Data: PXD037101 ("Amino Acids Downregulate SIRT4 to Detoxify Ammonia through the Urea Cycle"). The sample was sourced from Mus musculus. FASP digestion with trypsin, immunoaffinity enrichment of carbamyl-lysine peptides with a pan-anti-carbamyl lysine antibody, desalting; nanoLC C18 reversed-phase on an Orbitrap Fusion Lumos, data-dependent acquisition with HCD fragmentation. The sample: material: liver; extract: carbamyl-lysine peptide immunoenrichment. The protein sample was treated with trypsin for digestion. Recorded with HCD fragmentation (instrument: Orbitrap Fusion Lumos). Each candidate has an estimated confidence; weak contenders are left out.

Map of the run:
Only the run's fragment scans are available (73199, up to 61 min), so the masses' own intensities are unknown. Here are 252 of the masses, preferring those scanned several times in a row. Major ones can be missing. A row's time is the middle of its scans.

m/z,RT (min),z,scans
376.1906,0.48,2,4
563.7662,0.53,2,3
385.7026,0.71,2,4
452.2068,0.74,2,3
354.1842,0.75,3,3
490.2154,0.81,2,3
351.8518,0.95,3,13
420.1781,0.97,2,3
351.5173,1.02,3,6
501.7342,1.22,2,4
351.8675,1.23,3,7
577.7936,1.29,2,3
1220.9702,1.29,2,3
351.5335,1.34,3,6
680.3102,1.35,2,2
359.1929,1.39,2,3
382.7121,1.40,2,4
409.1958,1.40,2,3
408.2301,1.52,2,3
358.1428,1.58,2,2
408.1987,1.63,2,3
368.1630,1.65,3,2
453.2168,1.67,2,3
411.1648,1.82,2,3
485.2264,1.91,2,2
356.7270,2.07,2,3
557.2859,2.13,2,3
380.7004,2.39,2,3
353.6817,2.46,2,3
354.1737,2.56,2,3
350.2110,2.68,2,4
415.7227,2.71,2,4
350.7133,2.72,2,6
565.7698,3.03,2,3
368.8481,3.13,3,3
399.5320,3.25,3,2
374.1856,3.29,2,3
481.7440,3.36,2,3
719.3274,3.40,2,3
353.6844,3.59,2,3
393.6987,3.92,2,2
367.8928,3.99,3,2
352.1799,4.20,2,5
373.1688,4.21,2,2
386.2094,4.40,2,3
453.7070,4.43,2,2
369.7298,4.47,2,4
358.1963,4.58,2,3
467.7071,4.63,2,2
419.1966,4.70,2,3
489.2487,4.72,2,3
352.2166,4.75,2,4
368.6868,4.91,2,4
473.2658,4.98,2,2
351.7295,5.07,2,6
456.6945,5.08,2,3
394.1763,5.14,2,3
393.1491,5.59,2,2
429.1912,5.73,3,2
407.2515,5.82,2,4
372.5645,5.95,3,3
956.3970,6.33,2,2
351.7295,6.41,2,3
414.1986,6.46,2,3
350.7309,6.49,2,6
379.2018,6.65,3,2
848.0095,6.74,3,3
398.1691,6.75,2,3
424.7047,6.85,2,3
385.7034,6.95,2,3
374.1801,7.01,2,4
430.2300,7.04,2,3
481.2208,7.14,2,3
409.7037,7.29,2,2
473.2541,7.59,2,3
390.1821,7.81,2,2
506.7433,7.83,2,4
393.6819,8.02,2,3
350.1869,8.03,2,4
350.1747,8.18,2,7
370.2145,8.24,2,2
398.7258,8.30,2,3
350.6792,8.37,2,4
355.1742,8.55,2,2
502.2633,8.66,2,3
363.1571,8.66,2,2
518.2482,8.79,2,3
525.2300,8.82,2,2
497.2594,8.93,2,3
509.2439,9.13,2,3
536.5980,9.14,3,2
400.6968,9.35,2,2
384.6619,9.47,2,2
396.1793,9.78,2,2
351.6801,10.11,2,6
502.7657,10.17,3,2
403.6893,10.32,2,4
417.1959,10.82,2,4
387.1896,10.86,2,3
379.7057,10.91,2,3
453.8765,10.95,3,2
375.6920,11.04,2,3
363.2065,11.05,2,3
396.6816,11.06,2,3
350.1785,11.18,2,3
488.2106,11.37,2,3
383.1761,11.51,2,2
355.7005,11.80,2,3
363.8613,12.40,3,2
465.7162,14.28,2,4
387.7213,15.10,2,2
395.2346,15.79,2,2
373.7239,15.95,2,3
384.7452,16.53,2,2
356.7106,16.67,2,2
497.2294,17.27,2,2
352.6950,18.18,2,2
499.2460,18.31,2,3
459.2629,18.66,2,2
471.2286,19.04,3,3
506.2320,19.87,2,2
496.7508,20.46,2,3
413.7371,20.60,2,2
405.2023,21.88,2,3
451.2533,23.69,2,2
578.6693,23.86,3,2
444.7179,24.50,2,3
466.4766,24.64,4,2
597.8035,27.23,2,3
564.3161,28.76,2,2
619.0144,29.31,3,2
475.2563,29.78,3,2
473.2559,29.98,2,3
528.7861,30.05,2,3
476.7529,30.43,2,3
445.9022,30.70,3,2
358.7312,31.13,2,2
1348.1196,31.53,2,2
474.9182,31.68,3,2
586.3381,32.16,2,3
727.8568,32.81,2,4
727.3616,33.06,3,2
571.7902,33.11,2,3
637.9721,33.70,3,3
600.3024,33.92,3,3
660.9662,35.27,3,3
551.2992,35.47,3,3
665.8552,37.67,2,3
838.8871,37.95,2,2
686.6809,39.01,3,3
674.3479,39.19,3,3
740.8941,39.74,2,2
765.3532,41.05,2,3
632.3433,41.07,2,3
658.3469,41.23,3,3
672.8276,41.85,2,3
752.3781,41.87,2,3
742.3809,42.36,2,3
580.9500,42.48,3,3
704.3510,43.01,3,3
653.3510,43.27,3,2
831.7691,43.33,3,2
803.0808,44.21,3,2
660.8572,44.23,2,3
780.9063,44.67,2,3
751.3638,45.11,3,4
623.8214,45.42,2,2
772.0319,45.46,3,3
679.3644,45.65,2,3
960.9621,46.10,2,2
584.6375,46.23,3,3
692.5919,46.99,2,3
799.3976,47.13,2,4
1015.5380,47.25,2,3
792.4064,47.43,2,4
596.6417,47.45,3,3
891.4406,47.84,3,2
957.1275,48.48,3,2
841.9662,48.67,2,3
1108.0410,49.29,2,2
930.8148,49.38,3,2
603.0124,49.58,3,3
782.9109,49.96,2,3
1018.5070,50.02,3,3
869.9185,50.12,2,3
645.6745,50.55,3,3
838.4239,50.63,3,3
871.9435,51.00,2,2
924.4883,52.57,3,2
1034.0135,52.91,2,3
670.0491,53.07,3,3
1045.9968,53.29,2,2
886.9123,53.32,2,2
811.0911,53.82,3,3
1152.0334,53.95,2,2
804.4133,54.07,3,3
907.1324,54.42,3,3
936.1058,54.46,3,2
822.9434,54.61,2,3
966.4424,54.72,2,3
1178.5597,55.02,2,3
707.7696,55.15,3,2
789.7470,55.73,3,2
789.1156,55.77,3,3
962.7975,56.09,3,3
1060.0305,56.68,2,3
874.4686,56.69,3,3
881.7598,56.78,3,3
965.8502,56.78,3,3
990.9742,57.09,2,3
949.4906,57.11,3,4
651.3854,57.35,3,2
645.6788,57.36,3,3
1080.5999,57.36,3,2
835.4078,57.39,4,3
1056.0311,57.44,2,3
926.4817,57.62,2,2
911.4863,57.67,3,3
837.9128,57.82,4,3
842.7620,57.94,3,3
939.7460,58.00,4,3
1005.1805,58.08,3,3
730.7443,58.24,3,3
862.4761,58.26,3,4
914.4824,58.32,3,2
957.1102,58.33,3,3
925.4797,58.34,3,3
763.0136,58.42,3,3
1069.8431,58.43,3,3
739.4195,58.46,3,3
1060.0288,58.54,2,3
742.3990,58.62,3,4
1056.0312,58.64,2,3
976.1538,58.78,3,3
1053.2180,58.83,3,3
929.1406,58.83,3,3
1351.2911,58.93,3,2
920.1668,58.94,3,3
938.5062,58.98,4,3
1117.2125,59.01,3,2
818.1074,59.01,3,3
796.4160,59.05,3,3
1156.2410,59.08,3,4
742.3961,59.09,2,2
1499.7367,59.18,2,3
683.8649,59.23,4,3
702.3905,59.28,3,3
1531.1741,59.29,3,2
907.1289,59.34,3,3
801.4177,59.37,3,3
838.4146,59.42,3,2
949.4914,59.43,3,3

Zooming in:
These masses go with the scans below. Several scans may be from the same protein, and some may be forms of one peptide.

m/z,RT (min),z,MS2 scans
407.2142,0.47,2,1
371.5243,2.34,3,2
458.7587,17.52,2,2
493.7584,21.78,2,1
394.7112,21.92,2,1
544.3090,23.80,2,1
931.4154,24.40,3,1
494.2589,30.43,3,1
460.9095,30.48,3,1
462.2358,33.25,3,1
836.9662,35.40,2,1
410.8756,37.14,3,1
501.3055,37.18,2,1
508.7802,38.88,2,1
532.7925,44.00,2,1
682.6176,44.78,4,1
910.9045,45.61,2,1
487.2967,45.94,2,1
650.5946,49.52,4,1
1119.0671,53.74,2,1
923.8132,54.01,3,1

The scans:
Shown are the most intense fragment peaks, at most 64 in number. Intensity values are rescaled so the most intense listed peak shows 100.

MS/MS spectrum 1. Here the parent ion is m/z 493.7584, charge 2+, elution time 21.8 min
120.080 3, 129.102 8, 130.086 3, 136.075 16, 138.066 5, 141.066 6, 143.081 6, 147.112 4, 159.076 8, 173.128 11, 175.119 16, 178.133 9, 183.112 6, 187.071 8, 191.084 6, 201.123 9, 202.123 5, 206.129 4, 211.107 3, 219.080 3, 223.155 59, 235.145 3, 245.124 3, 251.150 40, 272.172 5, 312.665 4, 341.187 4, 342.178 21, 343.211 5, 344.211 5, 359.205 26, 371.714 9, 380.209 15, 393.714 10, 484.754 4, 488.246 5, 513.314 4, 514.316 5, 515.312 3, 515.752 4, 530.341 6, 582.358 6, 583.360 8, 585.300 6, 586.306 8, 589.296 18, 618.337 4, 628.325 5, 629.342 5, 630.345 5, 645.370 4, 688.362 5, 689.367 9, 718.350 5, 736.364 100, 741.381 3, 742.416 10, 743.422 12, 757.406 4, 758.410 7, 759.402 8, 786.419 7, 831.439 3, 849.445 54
Peak labels:
175.119  y1+
359.205  y3+
488.246  y4+
589.296  y5+
736.364  y6+
849.445  y7+
251.150  b2+
245.124  y2-NH3+
342.178  y3-NH3+
718.350  y6-H2O+
831.439  y7-H2O+
380.209  b3-H2O+
223.155  a2+
484.754  p-H2O++
120.080  F immonium
Candidate: HLFTEPSR
Assignment confidence: firm, 99%

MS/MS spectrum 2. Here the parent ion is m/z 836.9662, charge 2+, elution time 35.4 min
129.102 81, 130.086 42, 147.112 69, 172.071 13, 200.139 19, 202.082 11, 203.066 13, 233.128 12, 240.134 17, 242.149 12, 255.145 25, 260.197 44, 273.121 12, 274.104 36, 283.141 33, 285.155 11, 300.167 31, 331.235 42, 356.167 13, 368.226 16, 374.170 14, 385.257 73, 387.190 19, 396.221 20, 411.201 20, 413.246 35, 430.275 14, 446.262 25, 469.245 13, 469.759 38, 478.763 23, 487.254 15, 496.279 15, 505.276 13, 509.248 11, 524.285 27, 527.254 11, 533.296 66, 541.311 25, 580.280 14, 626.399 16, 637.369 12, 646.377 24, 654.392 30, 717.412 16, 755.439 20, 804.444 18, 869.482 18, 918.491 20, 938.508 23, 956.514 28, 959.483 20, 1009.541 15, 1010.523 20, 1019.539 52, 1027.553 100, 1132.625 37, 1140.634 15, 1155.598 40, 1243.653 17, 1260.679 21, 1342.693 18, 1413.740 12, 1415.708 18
Peak labels:
147.112  y1+
260.197  y2+
331.235  y3+
446.262  y4+
533.296  y5+
646.377  y6+
717.412  y7+
804.444  y8+
918.491  y9+
1019.539  y10+
1132.625  y11+
1260.679  y12+
300.167  b3+
413.246  b4+
541.311  b5+
654.392  b6+
755.439  b7+
869.482  b8+
956.514  b9+
478.763  b9++
1027.553  b10+
1140.634  b11+
1342.693  b13+
1413.740  b14+
129.102  y1-H2O+
130.086  y1-NH3+
1243.653  y12-NH3+
283.141  b3-NH3+
396.221  b4-NH3+
524.285  b5-NH3+
637.369  b6-NH3+
938.508  b9-H2O+
469.759  b9-H2O++
1009.541  b10-H2O+
1010.523  b10-NH3+
505.276  b10-H2O++
385.257  a4+
626.399  a6+
172.071  int(GN)
202.082  int(NS)
203.066  int(SD)
242.149  int(IQ)
273.121  int(NSA)
274.104  int(SDA)
285.155  int(GNI)
374.170  int(TNSA)
387.190  int(AISD)
Candidate: KGNIQLTNSAISDALK
Assignment confidence: firm, 99%

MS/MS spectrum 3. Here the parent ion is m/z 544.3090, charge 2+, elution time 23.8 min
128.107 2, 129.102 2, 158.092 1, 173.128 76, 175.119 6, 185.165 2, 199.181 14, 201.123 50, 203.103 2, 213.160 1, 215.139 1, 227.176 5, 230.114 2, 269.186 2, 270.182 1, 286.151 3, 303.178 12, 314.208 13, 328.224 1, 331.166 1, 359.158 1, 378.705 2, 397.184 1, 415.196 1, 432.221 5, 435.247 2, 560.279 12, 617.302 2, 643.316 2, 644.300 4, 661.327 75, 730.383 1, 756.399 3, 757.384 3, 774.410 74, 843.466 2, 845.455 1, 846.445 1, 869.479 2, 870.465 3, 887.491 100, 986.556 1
Peak labels:
175.119  y1+
303.178  y2+
432.221  y3+
560.279  y4+
661.327  y5+
331.166  y5++
774.410  y6+
887.491  y7+
986.556  y8+
201.123  b2+
314.208  b3+
158.092  y1-NH3+
286.151  y2-NH3+
415.196  y3-NH3+
643.316  y5-H2O+
644.300  y5-NH3+
756.399  y6-H2O+
757.384  y6-NH3+
378.705  y6-H2O++
869.479  y7-H2O+
870.465  y7-NH3+
435.247  y7-H2O++
173.128  a2+
185.165  int(VI-CO)
199.181  int(II-CO)
213.160  int(VI)
215.139  int(IT)
227.176  int(II)
230.114  int(TQ)
328.224  int(IIT)
359.158  int(TQE)
Candidate: TVIITQEQR
Assignment confidence: firm, 99%

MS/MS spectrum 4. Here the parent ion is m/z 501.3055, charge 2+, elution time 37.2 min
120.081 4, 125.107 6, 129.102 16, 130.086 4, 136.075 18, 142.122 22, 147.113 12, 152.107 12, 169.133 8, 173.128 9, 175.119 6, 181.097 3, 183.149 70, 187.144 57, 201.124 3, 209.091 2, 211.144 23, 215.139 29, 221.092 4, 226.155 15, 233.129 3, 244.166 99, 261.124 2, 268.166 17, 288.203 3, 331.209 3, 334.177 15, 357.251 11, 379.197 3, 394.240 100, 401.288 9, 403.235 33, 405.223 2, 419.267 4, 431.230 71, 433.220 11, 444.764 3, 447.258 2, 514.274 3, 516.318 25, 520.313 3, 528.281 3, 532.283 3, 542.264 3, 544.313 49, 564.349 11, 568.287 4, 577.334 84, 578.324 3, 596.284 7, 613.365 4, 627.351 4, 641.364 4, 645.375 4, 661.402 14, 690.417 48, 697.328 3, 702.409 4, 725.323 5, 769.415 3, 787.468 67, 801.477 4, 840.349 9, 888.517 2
Peak labels:
147.113  y1+
244.166  y2+
357.251  y3+
520.313  y4+
577.334  y5+
690.417  y6+
787.468  y7+
394.240  y7++
888.517  y8+
444.764  y8++
215.139  b2+
129.102  y1-H2O+
130.086  y1-NH3+
226.155  y2-H2O+
627.351  b6-H2O+
187.144  a2+
183.149  int(PI-CO)
211.144  int(PI)
221.092  int(GY)
268.166  int(PIG)
334.177  int(IGY)
431.230  int(PIGY)
447.258  int(IGYI)
544.313  int(PIGYI)
641.364  int(PIGYIP)
136.075  Y immonium
Candidate: LTPIGYIPK
Assignment confidence: firm, 99%
Likely also present: RFEYEDPYLIR/3 at m/z 500.92, with y1+ 175.119, y2+ 288.203, y3+ 401.288, b3+ 433.220, y4+ 564.349, b4+ 596.284, y5+ 661.402, b5+ 725.323, b6+ 840.349

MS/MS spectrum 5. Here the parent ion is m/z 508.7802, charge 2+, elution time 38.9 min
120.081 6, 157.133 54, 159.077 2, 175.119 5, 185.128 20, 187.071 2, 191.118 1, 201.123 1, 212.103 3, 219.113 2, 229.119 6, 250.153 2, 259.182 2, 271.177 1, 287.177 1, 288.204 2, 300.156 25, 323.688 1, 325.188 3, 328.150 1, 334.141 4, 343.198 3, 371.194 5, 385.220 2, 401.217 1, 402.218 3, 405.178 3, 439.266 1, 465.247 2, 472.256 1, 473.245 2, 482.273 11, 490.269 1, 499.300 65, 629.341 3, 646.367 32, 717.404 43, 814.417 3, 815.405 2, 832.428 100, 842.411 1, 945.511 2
Peak labels:
175.119  y1+
490.269  y4+
646.367  y5+
323.688  y5++
717.404  y6+
832.428  y7+
945.511  y8+
185.128  b2+
300.156  b3+
371.194  b4+
385.220  y3-H2O+
472.256  y4-H2O+
473.245  y4-NH3+
629.341  y5-NH3+
814.417  y7-H2O+
815.405  y7-NH3+
157.133  a2+
343.198  a4+
159.077  int(DA-CO)
187.071  int(DA)
201.123  int(SI)
229.119  int(ID)
Candidate: AIDARSIDR
Assignment confidence: good, 95%

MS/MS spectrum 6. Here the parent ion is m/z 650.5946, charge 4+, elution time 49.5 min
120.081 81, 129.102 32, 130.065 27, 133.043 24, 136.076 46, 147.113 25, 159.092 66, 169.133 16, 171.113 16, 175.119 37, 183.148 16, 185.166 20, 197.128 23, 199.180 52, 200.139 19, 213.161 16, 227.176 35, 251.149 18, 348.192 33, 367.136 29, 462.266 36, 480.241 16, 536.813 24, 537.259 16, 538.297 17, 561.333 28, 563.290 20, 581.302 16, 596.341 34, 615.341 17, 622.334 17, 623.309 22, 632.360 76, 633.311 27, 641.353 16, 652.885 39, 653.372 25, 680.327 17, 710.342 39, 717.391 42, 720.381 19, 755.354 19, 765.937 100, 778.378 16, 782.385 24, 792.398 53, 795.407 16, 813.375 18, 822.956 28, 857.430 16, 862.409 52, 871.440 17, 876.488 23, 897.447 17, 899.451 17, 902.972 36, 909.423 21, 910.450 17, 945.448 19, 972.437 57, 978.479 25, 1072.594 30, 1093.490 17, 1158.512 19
Peak labels:
175.119  y1+
596.341  y10++
652.885  y11++
765.937  y13++
822.956  y14++
902.972  y15++
538.297  b5+
795.407  b7+
536.813  y9-H2O++
778.378  b7-NH3+
183.148  a2+
133.043  C(cam) immonium
159.092  W immonium
Candidate: PLVNNWAC[Carbamidomethyl]NPELTLIAHLPDRR
Assignment confidence: good, 90%

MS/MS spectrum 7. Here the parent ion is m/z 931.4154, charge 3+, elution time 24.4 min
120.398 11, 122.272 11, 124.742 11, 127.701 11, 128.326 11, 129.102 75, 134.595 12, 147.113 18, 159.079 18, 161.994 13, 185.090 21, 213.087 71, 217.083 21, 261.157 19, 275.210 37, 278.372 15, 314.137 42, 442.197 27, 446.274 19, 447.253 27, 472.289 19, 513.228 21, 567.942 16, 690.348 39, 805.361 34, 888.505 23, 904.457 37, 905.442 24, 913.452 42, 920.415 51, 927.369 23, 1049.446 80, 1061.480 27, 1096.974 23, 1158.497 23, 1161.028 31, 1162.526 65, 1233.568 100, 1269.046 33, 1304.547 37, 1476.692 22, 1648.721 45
Peak labels:
147.113  y1+
275.210  y2+
447.253  y4+
690.348  y6+
805.361  y7+
1049.446  y9+
1162.526  y10+
1233.568  y11+
1476.692  y14+
1648.721  y16+
1061.480  y20++
1096.974  y21++
1161.028  y23++
1269.046  y25++
159.079  b2+
129.102  y1-H2O+
213.087  int(PD)
217.083  int(DT)
314.137  int(TPD)
442.197  int(PDTGA)
Candidate: GTPDTGAASEEKGDTAAALEDDNEGDKK
Assignment confidence: firm, 99%

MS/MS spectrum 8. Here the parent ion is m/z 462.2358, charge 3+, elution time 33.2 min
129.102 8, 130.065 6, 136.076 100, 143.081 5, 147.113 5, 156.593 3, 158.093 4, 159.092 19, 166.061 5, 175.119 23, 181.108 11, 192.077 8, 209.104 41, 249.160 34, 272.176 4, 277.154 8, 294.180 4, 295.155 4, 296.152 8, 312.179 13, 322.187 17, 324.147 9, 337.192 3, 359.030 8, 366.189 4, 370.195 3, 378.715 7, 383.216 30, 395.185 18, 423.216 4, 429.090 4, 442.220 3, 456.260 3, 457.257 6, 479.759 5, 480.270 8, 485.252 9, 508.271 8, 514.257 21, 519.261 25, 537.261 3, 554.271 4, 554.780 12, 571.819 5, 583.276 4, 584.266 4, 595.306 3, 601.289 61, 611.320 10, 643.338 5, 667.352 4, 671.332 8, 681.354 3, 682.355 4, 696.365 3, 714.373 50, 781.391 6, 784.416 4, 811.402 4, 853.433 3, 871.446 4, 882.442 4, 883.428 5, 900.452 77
Peak labels:
175.119  y1+
312.179  y2+
156.593  y2++
383.216  y3+
514.257  y4+
601.289  y5+
714.373  y6+
900.452  y7+
519.261  y8++
554.780  y9++
611.320  y10++
277.154  b2+
485.252  b4+
671.332  b5+
784.416  b6+
871.446  b7+
537.261  b9++
158.093  y1-NH3+
295.155  y2-NH3+
366.189  y3-NH3+
583.276  y5-H2O+
584.266  y5-NH3+
696.365  y6-H2O+
882.442  y7-H2O+
883.428  y7-NH3+
442.220  y7-NH3++
853.433  b7-H2O+
249.160  a2+
457.257  a4+
643.338  a5+
181.108  int(AH-CO)
209.104  int(AH)
296.152  int(HW-CO)
322.187  int(LAH)
324.147  int(HW)
395.185  int(AHW)
508.271  int(LAHW)
136.076  Y immonium
159.092  W immonium
Candidate: YLAHWLSMAHR
Assignment confidence: firm, 99%

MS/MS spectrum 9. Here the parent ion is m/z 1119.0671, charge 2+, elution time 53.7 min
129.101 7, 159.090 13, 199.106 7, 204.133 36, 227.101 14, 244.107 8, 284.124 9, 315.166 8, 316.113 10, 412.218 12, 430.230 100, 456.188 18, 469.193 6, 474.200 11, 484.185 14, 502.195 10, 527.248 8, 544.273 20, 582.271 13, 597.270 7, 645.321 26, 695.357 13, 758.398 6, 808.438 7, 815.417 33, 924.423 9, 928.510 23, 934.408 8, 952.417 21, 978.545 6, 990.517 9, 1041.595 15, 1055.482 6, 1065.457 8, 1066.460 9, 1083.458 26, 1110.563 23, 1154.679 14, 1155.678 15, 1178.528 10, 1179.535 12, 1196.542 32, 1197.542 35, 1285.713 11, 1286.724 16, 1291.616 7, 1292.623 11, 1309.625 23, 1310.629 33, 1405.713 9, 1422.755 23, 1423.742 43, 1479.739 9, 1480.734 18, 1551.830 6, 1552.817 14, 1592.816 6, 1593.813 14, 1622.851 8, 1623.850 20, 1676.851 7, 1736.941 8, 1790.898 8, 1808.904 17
Peak labels:
204.133  y2+
430.230  y4+
544.273  y5+
645.321  y6+
758.398  y7+
928.510  y9+
1041.595  y10+
1154.679  y11+
1285.713  y12+
1551.830  y14+
1622.851  y15+
316.113  b3+
502.195  b4+
952.417  b8+
1083.458  b9+
1196.542  b10+
1309.625  b11+
1479.739  b13+
1592.816  b14+
129.101  y1-H2O+
315.166  y3-H2O+
412.218  y4-H2O+
527.248  y5-NH3+
484.185  b4-H2O+
597.270  b5-H2O+
934.408  b8-H2O+
1178.528  b10-H2O+
1291.616  b11-H2O+
474.200  a4+
924.423  a8+
1110.563  p-NH3++
199.106  int(PE-CO)
227.101  int(PE)
244.107  int(GW)
284.124  int(PEG)
159.090  W immonium
1155.678  y11+ 13C
1179.535  b10-H2O+ 13C
1197.542  b10+ 13C
1286.724  y12+ 13C
1292.623  b11-H2O+ 13C
1310.629  b11+ 13C
Candidate: EEGWLAEHMLILGITNPEGK
Assignment confidence: firm, 99%

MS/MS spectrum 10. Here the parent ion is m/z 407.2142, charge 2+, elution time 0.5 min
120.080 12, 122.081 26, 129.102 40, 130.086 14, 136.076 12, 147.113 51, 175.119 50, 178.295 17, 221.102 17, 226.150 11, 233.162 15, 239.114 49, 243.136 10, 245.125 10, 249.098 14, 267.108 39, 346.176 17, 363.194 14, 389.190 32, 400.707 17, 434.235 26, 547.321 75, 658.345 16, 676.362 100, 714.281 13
Peak labels:
175.119  y1+
363.194  y3+
434.235  y4+
547.321  y5+
676.362  y6+
267.108  b2+
245.125  y2-NH3+
658.345  y6-H2O+
249.098  b2-H2O+
239.114  a2+
Candidate: HELATSR
Assignment confidence: firm, 99%

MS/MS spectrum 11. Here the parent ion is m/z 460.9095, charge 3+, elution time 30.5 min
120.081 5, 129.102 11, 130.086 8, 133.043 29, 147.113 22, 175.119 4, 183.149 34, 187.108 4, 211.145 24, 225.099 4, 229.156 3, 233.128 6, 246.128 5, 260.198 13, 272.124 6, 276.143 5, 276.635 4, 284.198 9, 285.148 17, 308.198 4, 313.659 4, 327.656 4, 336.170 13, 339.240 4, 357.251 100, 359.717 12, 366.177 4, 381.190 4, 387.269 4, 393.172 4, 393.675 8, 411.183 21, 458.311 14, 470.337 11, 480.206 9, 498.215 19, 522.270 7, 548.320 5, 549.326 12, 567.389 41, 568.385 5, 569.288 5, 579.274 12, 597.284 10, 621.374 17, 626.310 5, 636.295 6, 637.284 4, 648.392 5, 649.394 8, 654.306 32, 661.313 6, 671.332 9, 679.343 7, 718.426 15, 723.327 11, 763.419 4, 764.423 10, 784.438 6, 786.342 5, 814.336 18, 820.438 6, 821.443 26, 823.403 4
Peak labels:
147.113  y1+
260.198  y2+
357.251  y3+
470.337  y4+
567.389  y5+
284.198  y5++
784.438  y7+
411.183  b3+
498.215  b4+
597.284  b5+
654.306  b6+
327.656  b6++
814.336  b7+
129.102  y1-H2O+
130.086  y1-NH3+
339.240  y3-H2O+
393.172  b3-H2O+
480.206  b4-H2O+
579.274  b5-H2O+
636.295  b6-H2O+
133.043  a1+
246.128  a2+
569.288  a5+
626.310  a6+
786.342  a7+
183.149  int(PL-CO)
187.108  int(SV)
211.145  int(PL)
225.099  int(HS)
308.198  int(PLP)
381.190  int(HSVG)
Candidate: C[Carbamidomethyl]LHSVGC[Carbamidomethyl]PLPLK
Assignment confidence: firm, 99%

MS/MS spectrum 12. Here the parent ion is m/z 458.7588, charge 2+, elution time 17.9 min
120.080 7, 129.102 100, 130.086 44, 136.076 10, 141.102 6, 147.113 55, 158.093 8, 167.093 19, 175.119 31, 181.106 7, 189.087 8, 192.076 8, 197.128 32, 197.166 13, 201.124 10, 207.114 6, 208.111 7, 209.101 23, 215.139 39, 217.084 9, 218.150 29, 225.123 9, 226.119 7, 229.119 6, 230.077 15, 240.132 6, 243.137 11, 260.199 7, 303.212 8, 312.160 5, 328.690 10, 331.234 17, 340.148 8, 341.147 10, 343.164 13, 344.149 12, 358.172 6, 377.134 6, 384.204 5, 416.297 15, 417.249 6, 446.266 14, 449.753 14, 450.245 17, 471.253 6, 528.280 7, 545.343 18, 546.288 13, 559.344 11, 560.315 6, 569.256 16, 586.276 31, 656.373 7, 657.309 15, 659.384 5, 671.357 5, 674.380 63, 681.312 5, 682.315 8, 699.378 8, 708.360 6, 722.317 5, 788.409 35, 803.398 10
Peak labels:
147.113  y1+
218.150  y2+
331.234  y3+
446.266  y4+
559.344  y5+
674.380  y6+
788.409  y7+
358.172  b3+
471.253  b4+
586.276  b5+
699.378  b6+
129.102  y1-H2O+
130.086  y1-NH3+
201.124  y2-NH3+
656.373  y6-H2O+
328.690  y6-H2O++
226.119  b2-NH3+
341.147  b3-NH3+
569.256  b5-NH3+
449.753  p-H2O++
450.245  p-NH3++
229.119  int(DI)
230.077  int(ND)
343.164  int(NDI)
Candidate: KNDIDIAK
Assignment confidence: fair, 75%
Could also be: KNDIDLAK [speculative, 25%]

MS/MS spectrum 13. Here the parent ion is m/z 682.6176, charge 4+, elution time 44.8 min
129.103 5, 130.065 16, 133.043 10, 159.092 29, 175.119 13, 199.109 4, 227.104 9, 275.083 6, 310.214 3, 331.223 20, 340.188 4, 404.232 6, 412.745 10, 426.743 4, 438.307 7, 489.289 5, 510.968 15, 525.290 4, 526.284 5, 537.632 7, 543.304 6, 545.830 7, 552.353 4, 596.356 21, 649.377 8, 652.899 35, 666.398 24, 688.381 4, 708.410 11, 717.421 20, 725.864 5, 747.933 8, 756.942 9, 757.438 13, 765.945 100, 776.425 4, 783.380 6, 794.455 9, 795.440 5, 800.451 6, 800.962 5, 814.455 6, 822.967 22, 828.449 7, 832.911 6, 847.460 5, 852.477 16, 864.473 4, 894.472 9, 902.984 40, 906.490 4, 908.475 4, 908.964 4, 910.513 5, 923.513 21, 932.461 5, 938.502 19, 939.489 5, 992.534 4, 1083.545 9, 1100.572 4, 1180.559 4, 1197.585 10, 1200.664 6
Relative to scan 6, the neutral mass is about 128.09 Da heavier. Recurring here: scan 6's y1+, y10++, y11++, y13++, y14++ and y15++. Moved by the same mass: that scan's b5+ to 666.398 (b6+ here), b7+ to 923.513 (b8+ here).
Peak labels:
175.119  y1+
331.223  y2+
543.304  y4+
489.289  y8++
545.830  y9++
596.356  y10++
652.899  y11++
717.421  y12++
765.945  y13++
510.968  y13+++
822.967  y14++
902.984  y15++
938.502  y16++
438.307  b4+
552.353  b5+
666.398  b6+
852.477  b7+
426.743  b7++
923.513  b8+
1083.545  b9+
1197.585  b10+
525.290  y4-H2O+
776.425  y6-NH3+
847.460  y7-NH3+
708.410  y12-H2O++
756.942  y13-H2O++
757.438  y13-NH3++
814.455  y14-NH3++
894.472  y15-NH3++
649.377  b6-NH3+
906.490  b8-NH3+
1180.559  b10-NH3+
199.109  int(PE-CO)
227.104  int(PE)
275.083  int(C[Carbamidomethyl]N)
310.214  int(PLV)
340.188  int(PEL)
133.043  C(cam) immonium
159.092  W immonium
Candidate: KPLVNNWAC[Carbamidomethyl]NPELTLIAHLPDRR
Assignment confidence: firm, 99%

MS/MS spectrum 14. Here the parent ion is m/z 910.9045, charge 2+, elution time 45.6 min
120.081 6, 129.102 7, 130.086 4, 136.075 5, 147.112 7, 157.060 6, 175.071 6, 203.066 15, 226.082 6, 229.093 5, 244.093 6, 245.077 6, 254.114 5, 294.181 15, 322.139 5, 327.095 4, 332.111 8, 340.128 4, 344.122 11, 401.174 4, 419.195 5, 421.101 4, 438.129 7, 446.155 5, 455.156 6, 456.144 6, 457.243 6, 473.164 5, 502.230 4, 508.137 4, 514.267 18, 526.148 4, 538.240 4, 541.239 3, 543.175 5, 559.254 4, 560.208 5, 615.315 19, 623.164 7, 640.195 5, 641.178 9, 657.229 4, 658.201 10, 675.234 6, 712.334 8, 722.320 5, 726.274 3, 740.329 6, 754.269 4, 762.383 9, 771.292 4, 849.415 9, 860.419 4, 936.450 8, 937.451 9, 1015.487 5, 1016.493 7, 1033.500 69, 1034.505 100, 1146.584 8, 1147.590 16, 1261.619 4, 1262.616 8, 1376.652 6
Peak labels:
147.112  y1+
294.181  y2+
457.243  y3+
514.267  y4+
615.315  y5+
762.383  y6+
849.415  y7+
936.450  y8+
1033.500  y9+
1146.584  y10+
1261.619  y11+
203.066  b2+
332.111  b3+
446.155  b4+
675.234  b6+
129.102  y1-H2O+
130.086  y1-NH3+
1015.487  y9-H2O+
1016.493  y9-NH3+
543.175  b5-NH3+
658.201  b6-NH3+
771.292  b7-NH3+
175.071  a2+
226.082  int(EN-H2O)
229.093  int(NN)
244.093  int(EN)
245.077  int(DE)
322.139  int(SSF)
344.122  int(NND)
419.195  int(PSSF)
473.164  int(DENN)
120.081  F immonium
136.075  Y immonium
937.451  y8+ 13C
Candidate: SDENNDLPSSFTGYFK
Assignment confidence: firm, 99%

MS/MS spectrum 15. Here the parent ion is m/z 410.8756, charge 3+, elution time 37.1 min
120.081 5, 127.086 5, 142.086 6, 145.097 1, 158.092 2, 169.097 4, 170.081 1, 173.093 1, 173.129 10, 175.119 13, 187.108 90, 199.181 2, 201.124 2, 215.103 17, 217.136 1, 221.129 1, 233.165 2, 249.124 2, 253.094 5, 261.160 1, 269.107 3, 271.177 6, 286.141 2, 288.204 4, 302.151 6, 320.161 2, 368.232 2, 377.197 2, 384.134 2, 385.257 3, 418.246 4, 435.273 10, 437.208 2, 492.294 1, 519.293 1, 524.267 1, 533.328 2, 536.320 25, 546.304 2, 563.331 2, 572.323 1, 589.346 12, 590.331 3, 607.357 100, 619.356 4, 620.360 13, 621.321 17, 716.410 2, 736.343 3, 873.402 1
Peak labels:
175.119  y1+
377.197  y3+
524.267  y4+
621.321  y5+
736.343  y6+
873.402  y7+
437.208  y7++
158.092  y1-NH3+
199.181  a2+
120.081  F immonium
Candidate: IIMHDPFAMR
Assignment confidence: good, 90%

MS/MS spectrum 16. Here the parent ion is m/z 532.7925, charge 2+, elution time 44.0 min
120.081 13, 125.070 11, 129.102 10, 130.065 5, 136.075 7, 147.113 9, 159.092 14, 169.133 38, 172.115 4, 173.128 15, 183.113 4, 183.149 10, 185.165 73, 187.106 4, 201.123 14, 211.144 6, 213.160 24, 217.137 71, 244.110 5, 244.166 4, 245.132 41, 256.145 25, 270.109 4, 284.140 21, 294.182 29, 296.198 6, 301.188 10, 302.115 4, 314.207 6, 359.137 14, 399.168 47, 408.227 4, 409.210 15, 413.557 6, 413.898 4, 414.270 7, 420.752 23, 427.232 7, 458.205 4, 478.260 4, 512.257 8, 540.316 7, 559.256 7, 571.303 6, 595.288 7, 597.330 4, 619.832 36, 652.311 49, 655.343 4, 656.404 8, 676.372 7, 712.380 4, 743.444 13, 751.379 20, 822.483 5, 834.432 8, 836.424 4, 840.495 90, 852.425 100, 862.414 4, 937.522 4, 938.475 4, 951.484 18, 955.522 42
Peak labels:
147.113  y1+
294.182  y2+
409.210  y3+
595.288  y4+
652.311  y5+
751.379  y6+
852.425  y7+
951.484  y8+
213.160  b2+
314.207  b3+
129.102  y1-H2O+
296.198  b3-H2O+
185.165  a2+
359.137  int(GWD)
458.205  int(VGWD)
120.081  F immonium
159.092  W immonium
Candidate: LVTVGWDFK
Assignment confidence: firm, 99%

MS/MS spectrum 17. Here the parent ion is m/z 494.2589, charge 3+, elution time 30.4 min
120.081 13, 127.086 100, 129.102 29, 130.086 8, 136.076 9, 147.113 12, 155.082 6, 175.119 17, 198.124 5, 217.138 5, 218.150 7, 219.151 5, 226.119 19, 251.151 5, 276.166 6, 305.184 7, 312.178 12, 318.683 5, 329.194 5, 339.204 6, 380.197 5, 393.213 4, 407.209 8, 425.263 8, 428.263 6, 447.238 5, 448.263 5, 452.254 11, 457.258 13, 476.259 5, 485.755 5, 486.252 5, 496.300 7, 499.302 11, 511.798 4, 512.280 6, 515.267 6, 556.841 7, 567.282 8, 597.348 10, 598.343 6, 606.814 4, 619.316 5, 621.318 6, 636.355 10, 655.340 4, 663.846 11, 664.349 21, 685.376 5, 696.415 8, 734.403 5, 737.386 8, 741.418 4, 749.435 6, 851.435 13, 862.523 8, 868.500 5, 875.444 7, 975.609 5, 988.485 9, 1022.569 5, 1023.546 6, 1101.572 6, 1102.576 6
Peak labels:
147.113  y1+
218.150  y2+
305.184  y3+
452.254  y4+
567.282  y5+
737.386  y7+
851.435  y8+
988.485  y9+
1101.572  y10+
663.846  y12++
155.082  b1+
380.197  b3+
515.267  b9++
129.102  y1-H2O+
130.086  y1-NH3+
606.814  y11-NH3++
655.340  y12-NH3++
476.259  b4-NH3+
127.086  a1+
198.124  int(PQ-CO)
226.119  int(PQ)
251.151  int(LH)
339.204  int(PQL)
120.081  F immonium
1102.576  y10+ 13C
Candidate: [Carbamidomethyl]-PPQLHNGLDFSAK
Assignment confidence: good, 90%

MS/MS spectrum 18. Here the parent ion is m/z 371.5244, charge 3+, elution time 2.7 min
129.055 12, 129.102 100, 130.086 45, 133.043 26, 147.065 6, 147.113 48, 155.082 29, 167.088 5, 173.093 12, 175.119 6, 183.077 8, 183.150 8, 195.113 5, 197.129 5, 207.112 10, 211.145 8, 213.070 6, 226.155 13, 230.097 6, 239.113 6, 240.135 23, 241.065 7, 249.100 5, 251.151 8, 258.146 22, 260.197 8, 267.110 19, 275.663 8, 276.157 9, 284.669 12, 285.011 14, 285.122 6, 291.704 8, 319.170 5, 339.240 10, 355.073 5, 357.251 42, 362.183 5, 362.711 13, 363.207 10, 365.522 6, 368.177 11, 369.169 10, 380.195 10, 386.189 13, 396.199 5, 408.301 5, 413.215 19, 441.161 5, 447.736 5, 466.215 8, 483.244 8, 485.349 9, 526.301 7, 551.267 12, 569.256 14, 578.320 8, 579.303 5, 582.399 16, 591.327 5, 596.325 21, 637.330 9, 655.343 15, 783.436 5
Peak labels:
147.113  y1+
276.157  y2+
413.215  y3+
207.112  y3++
526.301  y4+
655.343  y5+
783.436  y6+
129.102  y1-H2O+
130.086  y1-NH3+
258.146  y2-H2O+
637.330  y5-H2O+
319.170  y5-H2O++
447.736  y7-H2O++
183.077  b2-H2O+
569.256  b5-H2O+
173.093  a2+
365.522  p-H2O+++
362.183  int(ELH-H2O)
380.195  int(ELH)
Candidate: EAEKELHEK
Assignment confidence: firm, 99%

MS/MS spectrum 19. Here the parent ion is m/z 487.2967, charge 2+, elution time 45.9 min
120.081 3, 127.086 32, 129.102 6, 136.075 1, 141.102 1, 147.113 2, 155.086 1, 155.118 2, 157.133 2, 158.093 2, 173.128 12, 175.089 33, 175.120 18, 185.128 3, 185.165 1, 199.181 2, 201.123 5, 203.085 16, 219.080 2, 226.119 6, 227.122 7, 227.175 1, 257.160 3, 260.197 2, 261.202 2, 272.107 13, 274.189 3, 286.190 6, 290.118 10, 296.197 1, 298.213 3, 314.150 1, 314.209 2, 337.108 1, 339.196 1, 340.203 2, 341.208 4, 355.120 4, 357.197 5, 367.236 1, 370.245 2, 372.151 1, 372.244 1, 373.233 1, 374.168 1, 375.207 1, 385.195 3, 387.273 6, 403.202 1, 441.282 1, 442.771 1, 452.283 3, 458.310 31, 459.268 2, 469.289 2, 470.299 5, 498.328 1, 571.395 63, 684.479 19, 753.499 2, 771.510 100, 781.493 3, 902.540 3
Peak labels:
175.120  y1+
274.189  y2+
387.273  y3+
458.310  y4+
571.395  y5+
684.479  y6+
771.510  y7+
203.085  b2+
290.118  b3+
403.202  b4+
158.093  y1-NH3+
257.160  y2-NH3+
370.245  y3-NH3+
441.282  y4-NH3+
753.499  y7-H2O+
442.771  y8-H2O++
272.107  b3-H2O+
385.195  b4-H2O+
175.089  a2+
375.207  a4+
157.133  int(IA-CO)
173.128  int(SI-CO)
185.128  int(IA)
199.181  int(II-CO)
201.123  int(SI)
219.080  int(MS)
227.175  int(II)
296.197  int(SII-H2O)
298.213  int(IIA)
314.209  int(SII)
Candidate: AMSIIALVR
Assignment confidence: firm, 99%

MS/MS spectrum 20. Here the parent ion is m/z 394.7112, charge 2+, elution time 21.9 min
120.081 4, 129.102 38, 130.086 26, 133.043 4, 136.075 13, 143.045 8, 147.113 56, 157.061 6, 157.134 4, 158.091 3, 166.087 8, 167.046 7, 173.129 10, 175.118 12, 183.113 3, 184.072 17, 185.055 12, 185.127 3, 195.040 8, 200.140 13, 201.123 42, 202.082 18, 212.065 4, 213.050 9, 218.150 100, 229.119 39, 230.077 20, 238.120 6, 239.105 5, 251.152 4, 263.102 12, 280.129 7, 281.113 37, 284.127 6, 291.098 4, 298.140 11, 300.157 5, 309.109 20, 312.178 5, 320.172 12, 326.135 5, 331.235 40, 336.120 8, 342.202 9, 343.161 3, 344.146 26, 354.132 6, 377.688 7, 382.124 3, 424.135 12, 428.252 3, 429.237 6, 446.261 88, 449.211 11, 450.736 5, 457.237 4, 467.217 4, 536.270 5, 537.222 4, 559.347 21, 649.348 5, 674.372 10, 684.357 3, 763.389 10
Peak labels:
147.113  y1+
218.150  y2+
331.235  y3+
446.261  y4+
559.347  y5+
674.372  y6+
230.077  b2+
343.161  b3+
129.102  y1-H2O+
130.086  y1-NH3+
200.140  y2-H2O+
201.123  y2-NH3+
428.252  y4-H2O+
429.237  y4-NH3+
212.065  b2-H2O+
213.050  b2-NH3+
326.135  b3-NH3+
202.082  a2+
157.134  int(IA-CO)
185.127  int(IA)
229.119  int(DI)
300.157  int(DIA)
342.202  int(IDI)
344.146  int(DID)
Candidate: NDIDIAK
Assignment confidence: fair, 75%
Could also be: NDIDLAK [speculative, 25%]

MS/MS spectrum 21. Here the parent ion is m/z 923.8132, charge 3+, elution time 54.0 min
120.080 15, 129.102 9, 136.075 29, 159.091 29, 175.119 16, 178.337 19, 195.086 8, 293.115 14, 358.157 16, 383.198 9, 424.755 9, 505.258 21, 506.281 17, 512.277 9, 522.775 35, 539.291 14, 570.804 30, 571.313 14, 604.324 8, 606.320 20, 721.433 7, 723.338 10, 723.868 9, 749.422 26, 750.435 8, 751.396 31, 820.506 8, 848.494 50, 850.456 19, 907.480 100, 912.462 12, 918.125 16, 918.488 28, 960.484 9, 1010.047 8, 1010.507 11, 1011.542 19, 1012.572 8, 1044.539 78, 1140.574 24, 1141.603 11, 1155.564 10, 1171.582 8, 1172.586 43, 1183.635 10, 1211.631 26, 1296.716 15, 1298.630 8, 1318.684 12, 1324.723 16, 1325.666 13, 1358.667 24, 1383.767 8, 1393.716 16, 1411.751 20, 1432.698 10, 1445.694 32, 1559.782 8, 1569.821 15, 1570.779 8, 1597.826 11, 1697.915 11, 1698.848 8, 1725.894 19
Peak labels:
175.119  y1+
505.258  y5+
604.324  y6+
751.396  y7+
850.456  y8+
907.480  y9+
1044.539  y10+
522.775  y10++
1172.586  y11+
1358.667  y12+
1445.694  y13+
383.198  b3+
539.291  b5+
749.422  b7+
848.494  b8+
424.755  b8++
1011.542  b9+
506.281  b9++
570.804  b10++
1211.631  b11+
606.320  b11++
1324.723  b12+
1411.751  b13+
1597.826  b14+
1725.894  b15+
960.484  b17++
1155.564  y11-NH3+
1298.630  y24-NH3++
1393.716  b13-H2O+
721.433  a7+
820.506  a8+
1183.635  a11+
1296.716  a12+
918.125  p-NH3+++
195.086  int(HG)
120.080  F immonium
136.075  Y immonium
159.091  W immonium
Candidate: RPEGVPLVYEALSWQHGVFVGAAMR
Assignment confidence: firm, 99%

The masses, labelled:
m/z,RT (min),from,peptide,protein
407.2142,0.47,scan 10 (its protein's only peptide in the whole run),HELATSR,Hip1 (rests on one peptide)
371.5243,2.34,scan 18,EAEKELHEK,Septin11 (or a close relative)
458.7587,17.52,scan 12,KNDIDIAK (I or L uncertain),Iigp1
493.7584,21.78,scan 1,HLFTEPSR,Tmem135
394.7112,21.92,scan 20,NDIDIAK (I or L uncertain),Iigp1
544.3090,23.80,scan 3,TVIITQEQR,Pck1
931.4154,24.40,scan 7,GTPDTGAASEEKGDTAAALEDDNEGDKK,Eif5b
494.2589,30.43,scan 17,[Carbamidomethyl]-PPQLHNGLDFSAK,Pck1
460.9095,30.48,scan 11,C[Carbamidomethyl]LHSVGC[Carbamidomethyl]PLPLK,Pck1
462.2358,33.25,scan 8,YLAHWLSMAHR,Pck1
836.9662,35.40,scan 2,KGNIQLTNSAISDALK,Iigp1
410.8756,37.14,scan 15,IIMHDPFAMR,Pck1
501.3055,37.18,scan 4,LTPIGYIPK,Pck1
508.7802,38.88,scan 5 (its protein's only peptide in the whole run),AIDARSIDR,Adcy5 (rests on one peptide)
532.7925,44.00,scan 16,LVTVGWDFK,Preb
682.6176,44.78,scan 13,KPLVNNWAC[Carbamidomethyl]NPELTLIAHLPDRR,Pck1
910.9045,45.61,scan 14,SDENNDLPSSFTGYFK,Iigp1
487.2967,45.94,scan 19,AMSIIALVR,Tmem135
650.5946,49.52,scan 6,PLVNNWAC[Carbamidomethyl]NPELTLIAHLPDRR,Pck1
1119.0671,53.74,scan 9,EEGWLAEHMLILGITNPEGK,Pck1
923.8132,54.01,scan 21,RPEGVPLVYEALSWQHGVFVGAAMR,Pck1

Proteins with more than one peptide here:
- Scans 1 and 19: 2 peptides of Transmembrane protein 135 (Tmem135, Q9CYV5). These scans cover residues 219-227 and 280-287 of its 458 residues.
- Scans 2, 12, 14 and 20: 4 peptides of Interferon-inducible GTPase 1 (Iigp1, Q9QZ85). These scans cover residues 10-25, 48-63 and 162-169 of its 413 residues.
- Scans 3, 4, 6, 8, 9, 11, 13, 15, 17 and 21: 10 peptides of Phosphoenolpyruvate carboxykinase, cytosolic [GTP] (Pck1, Q9Z2V4). These scans cover residues 2-14, 92-100, 192-226, 257-276, 437-461, 474-483, 493-503 and 552-560 of its 622 residues.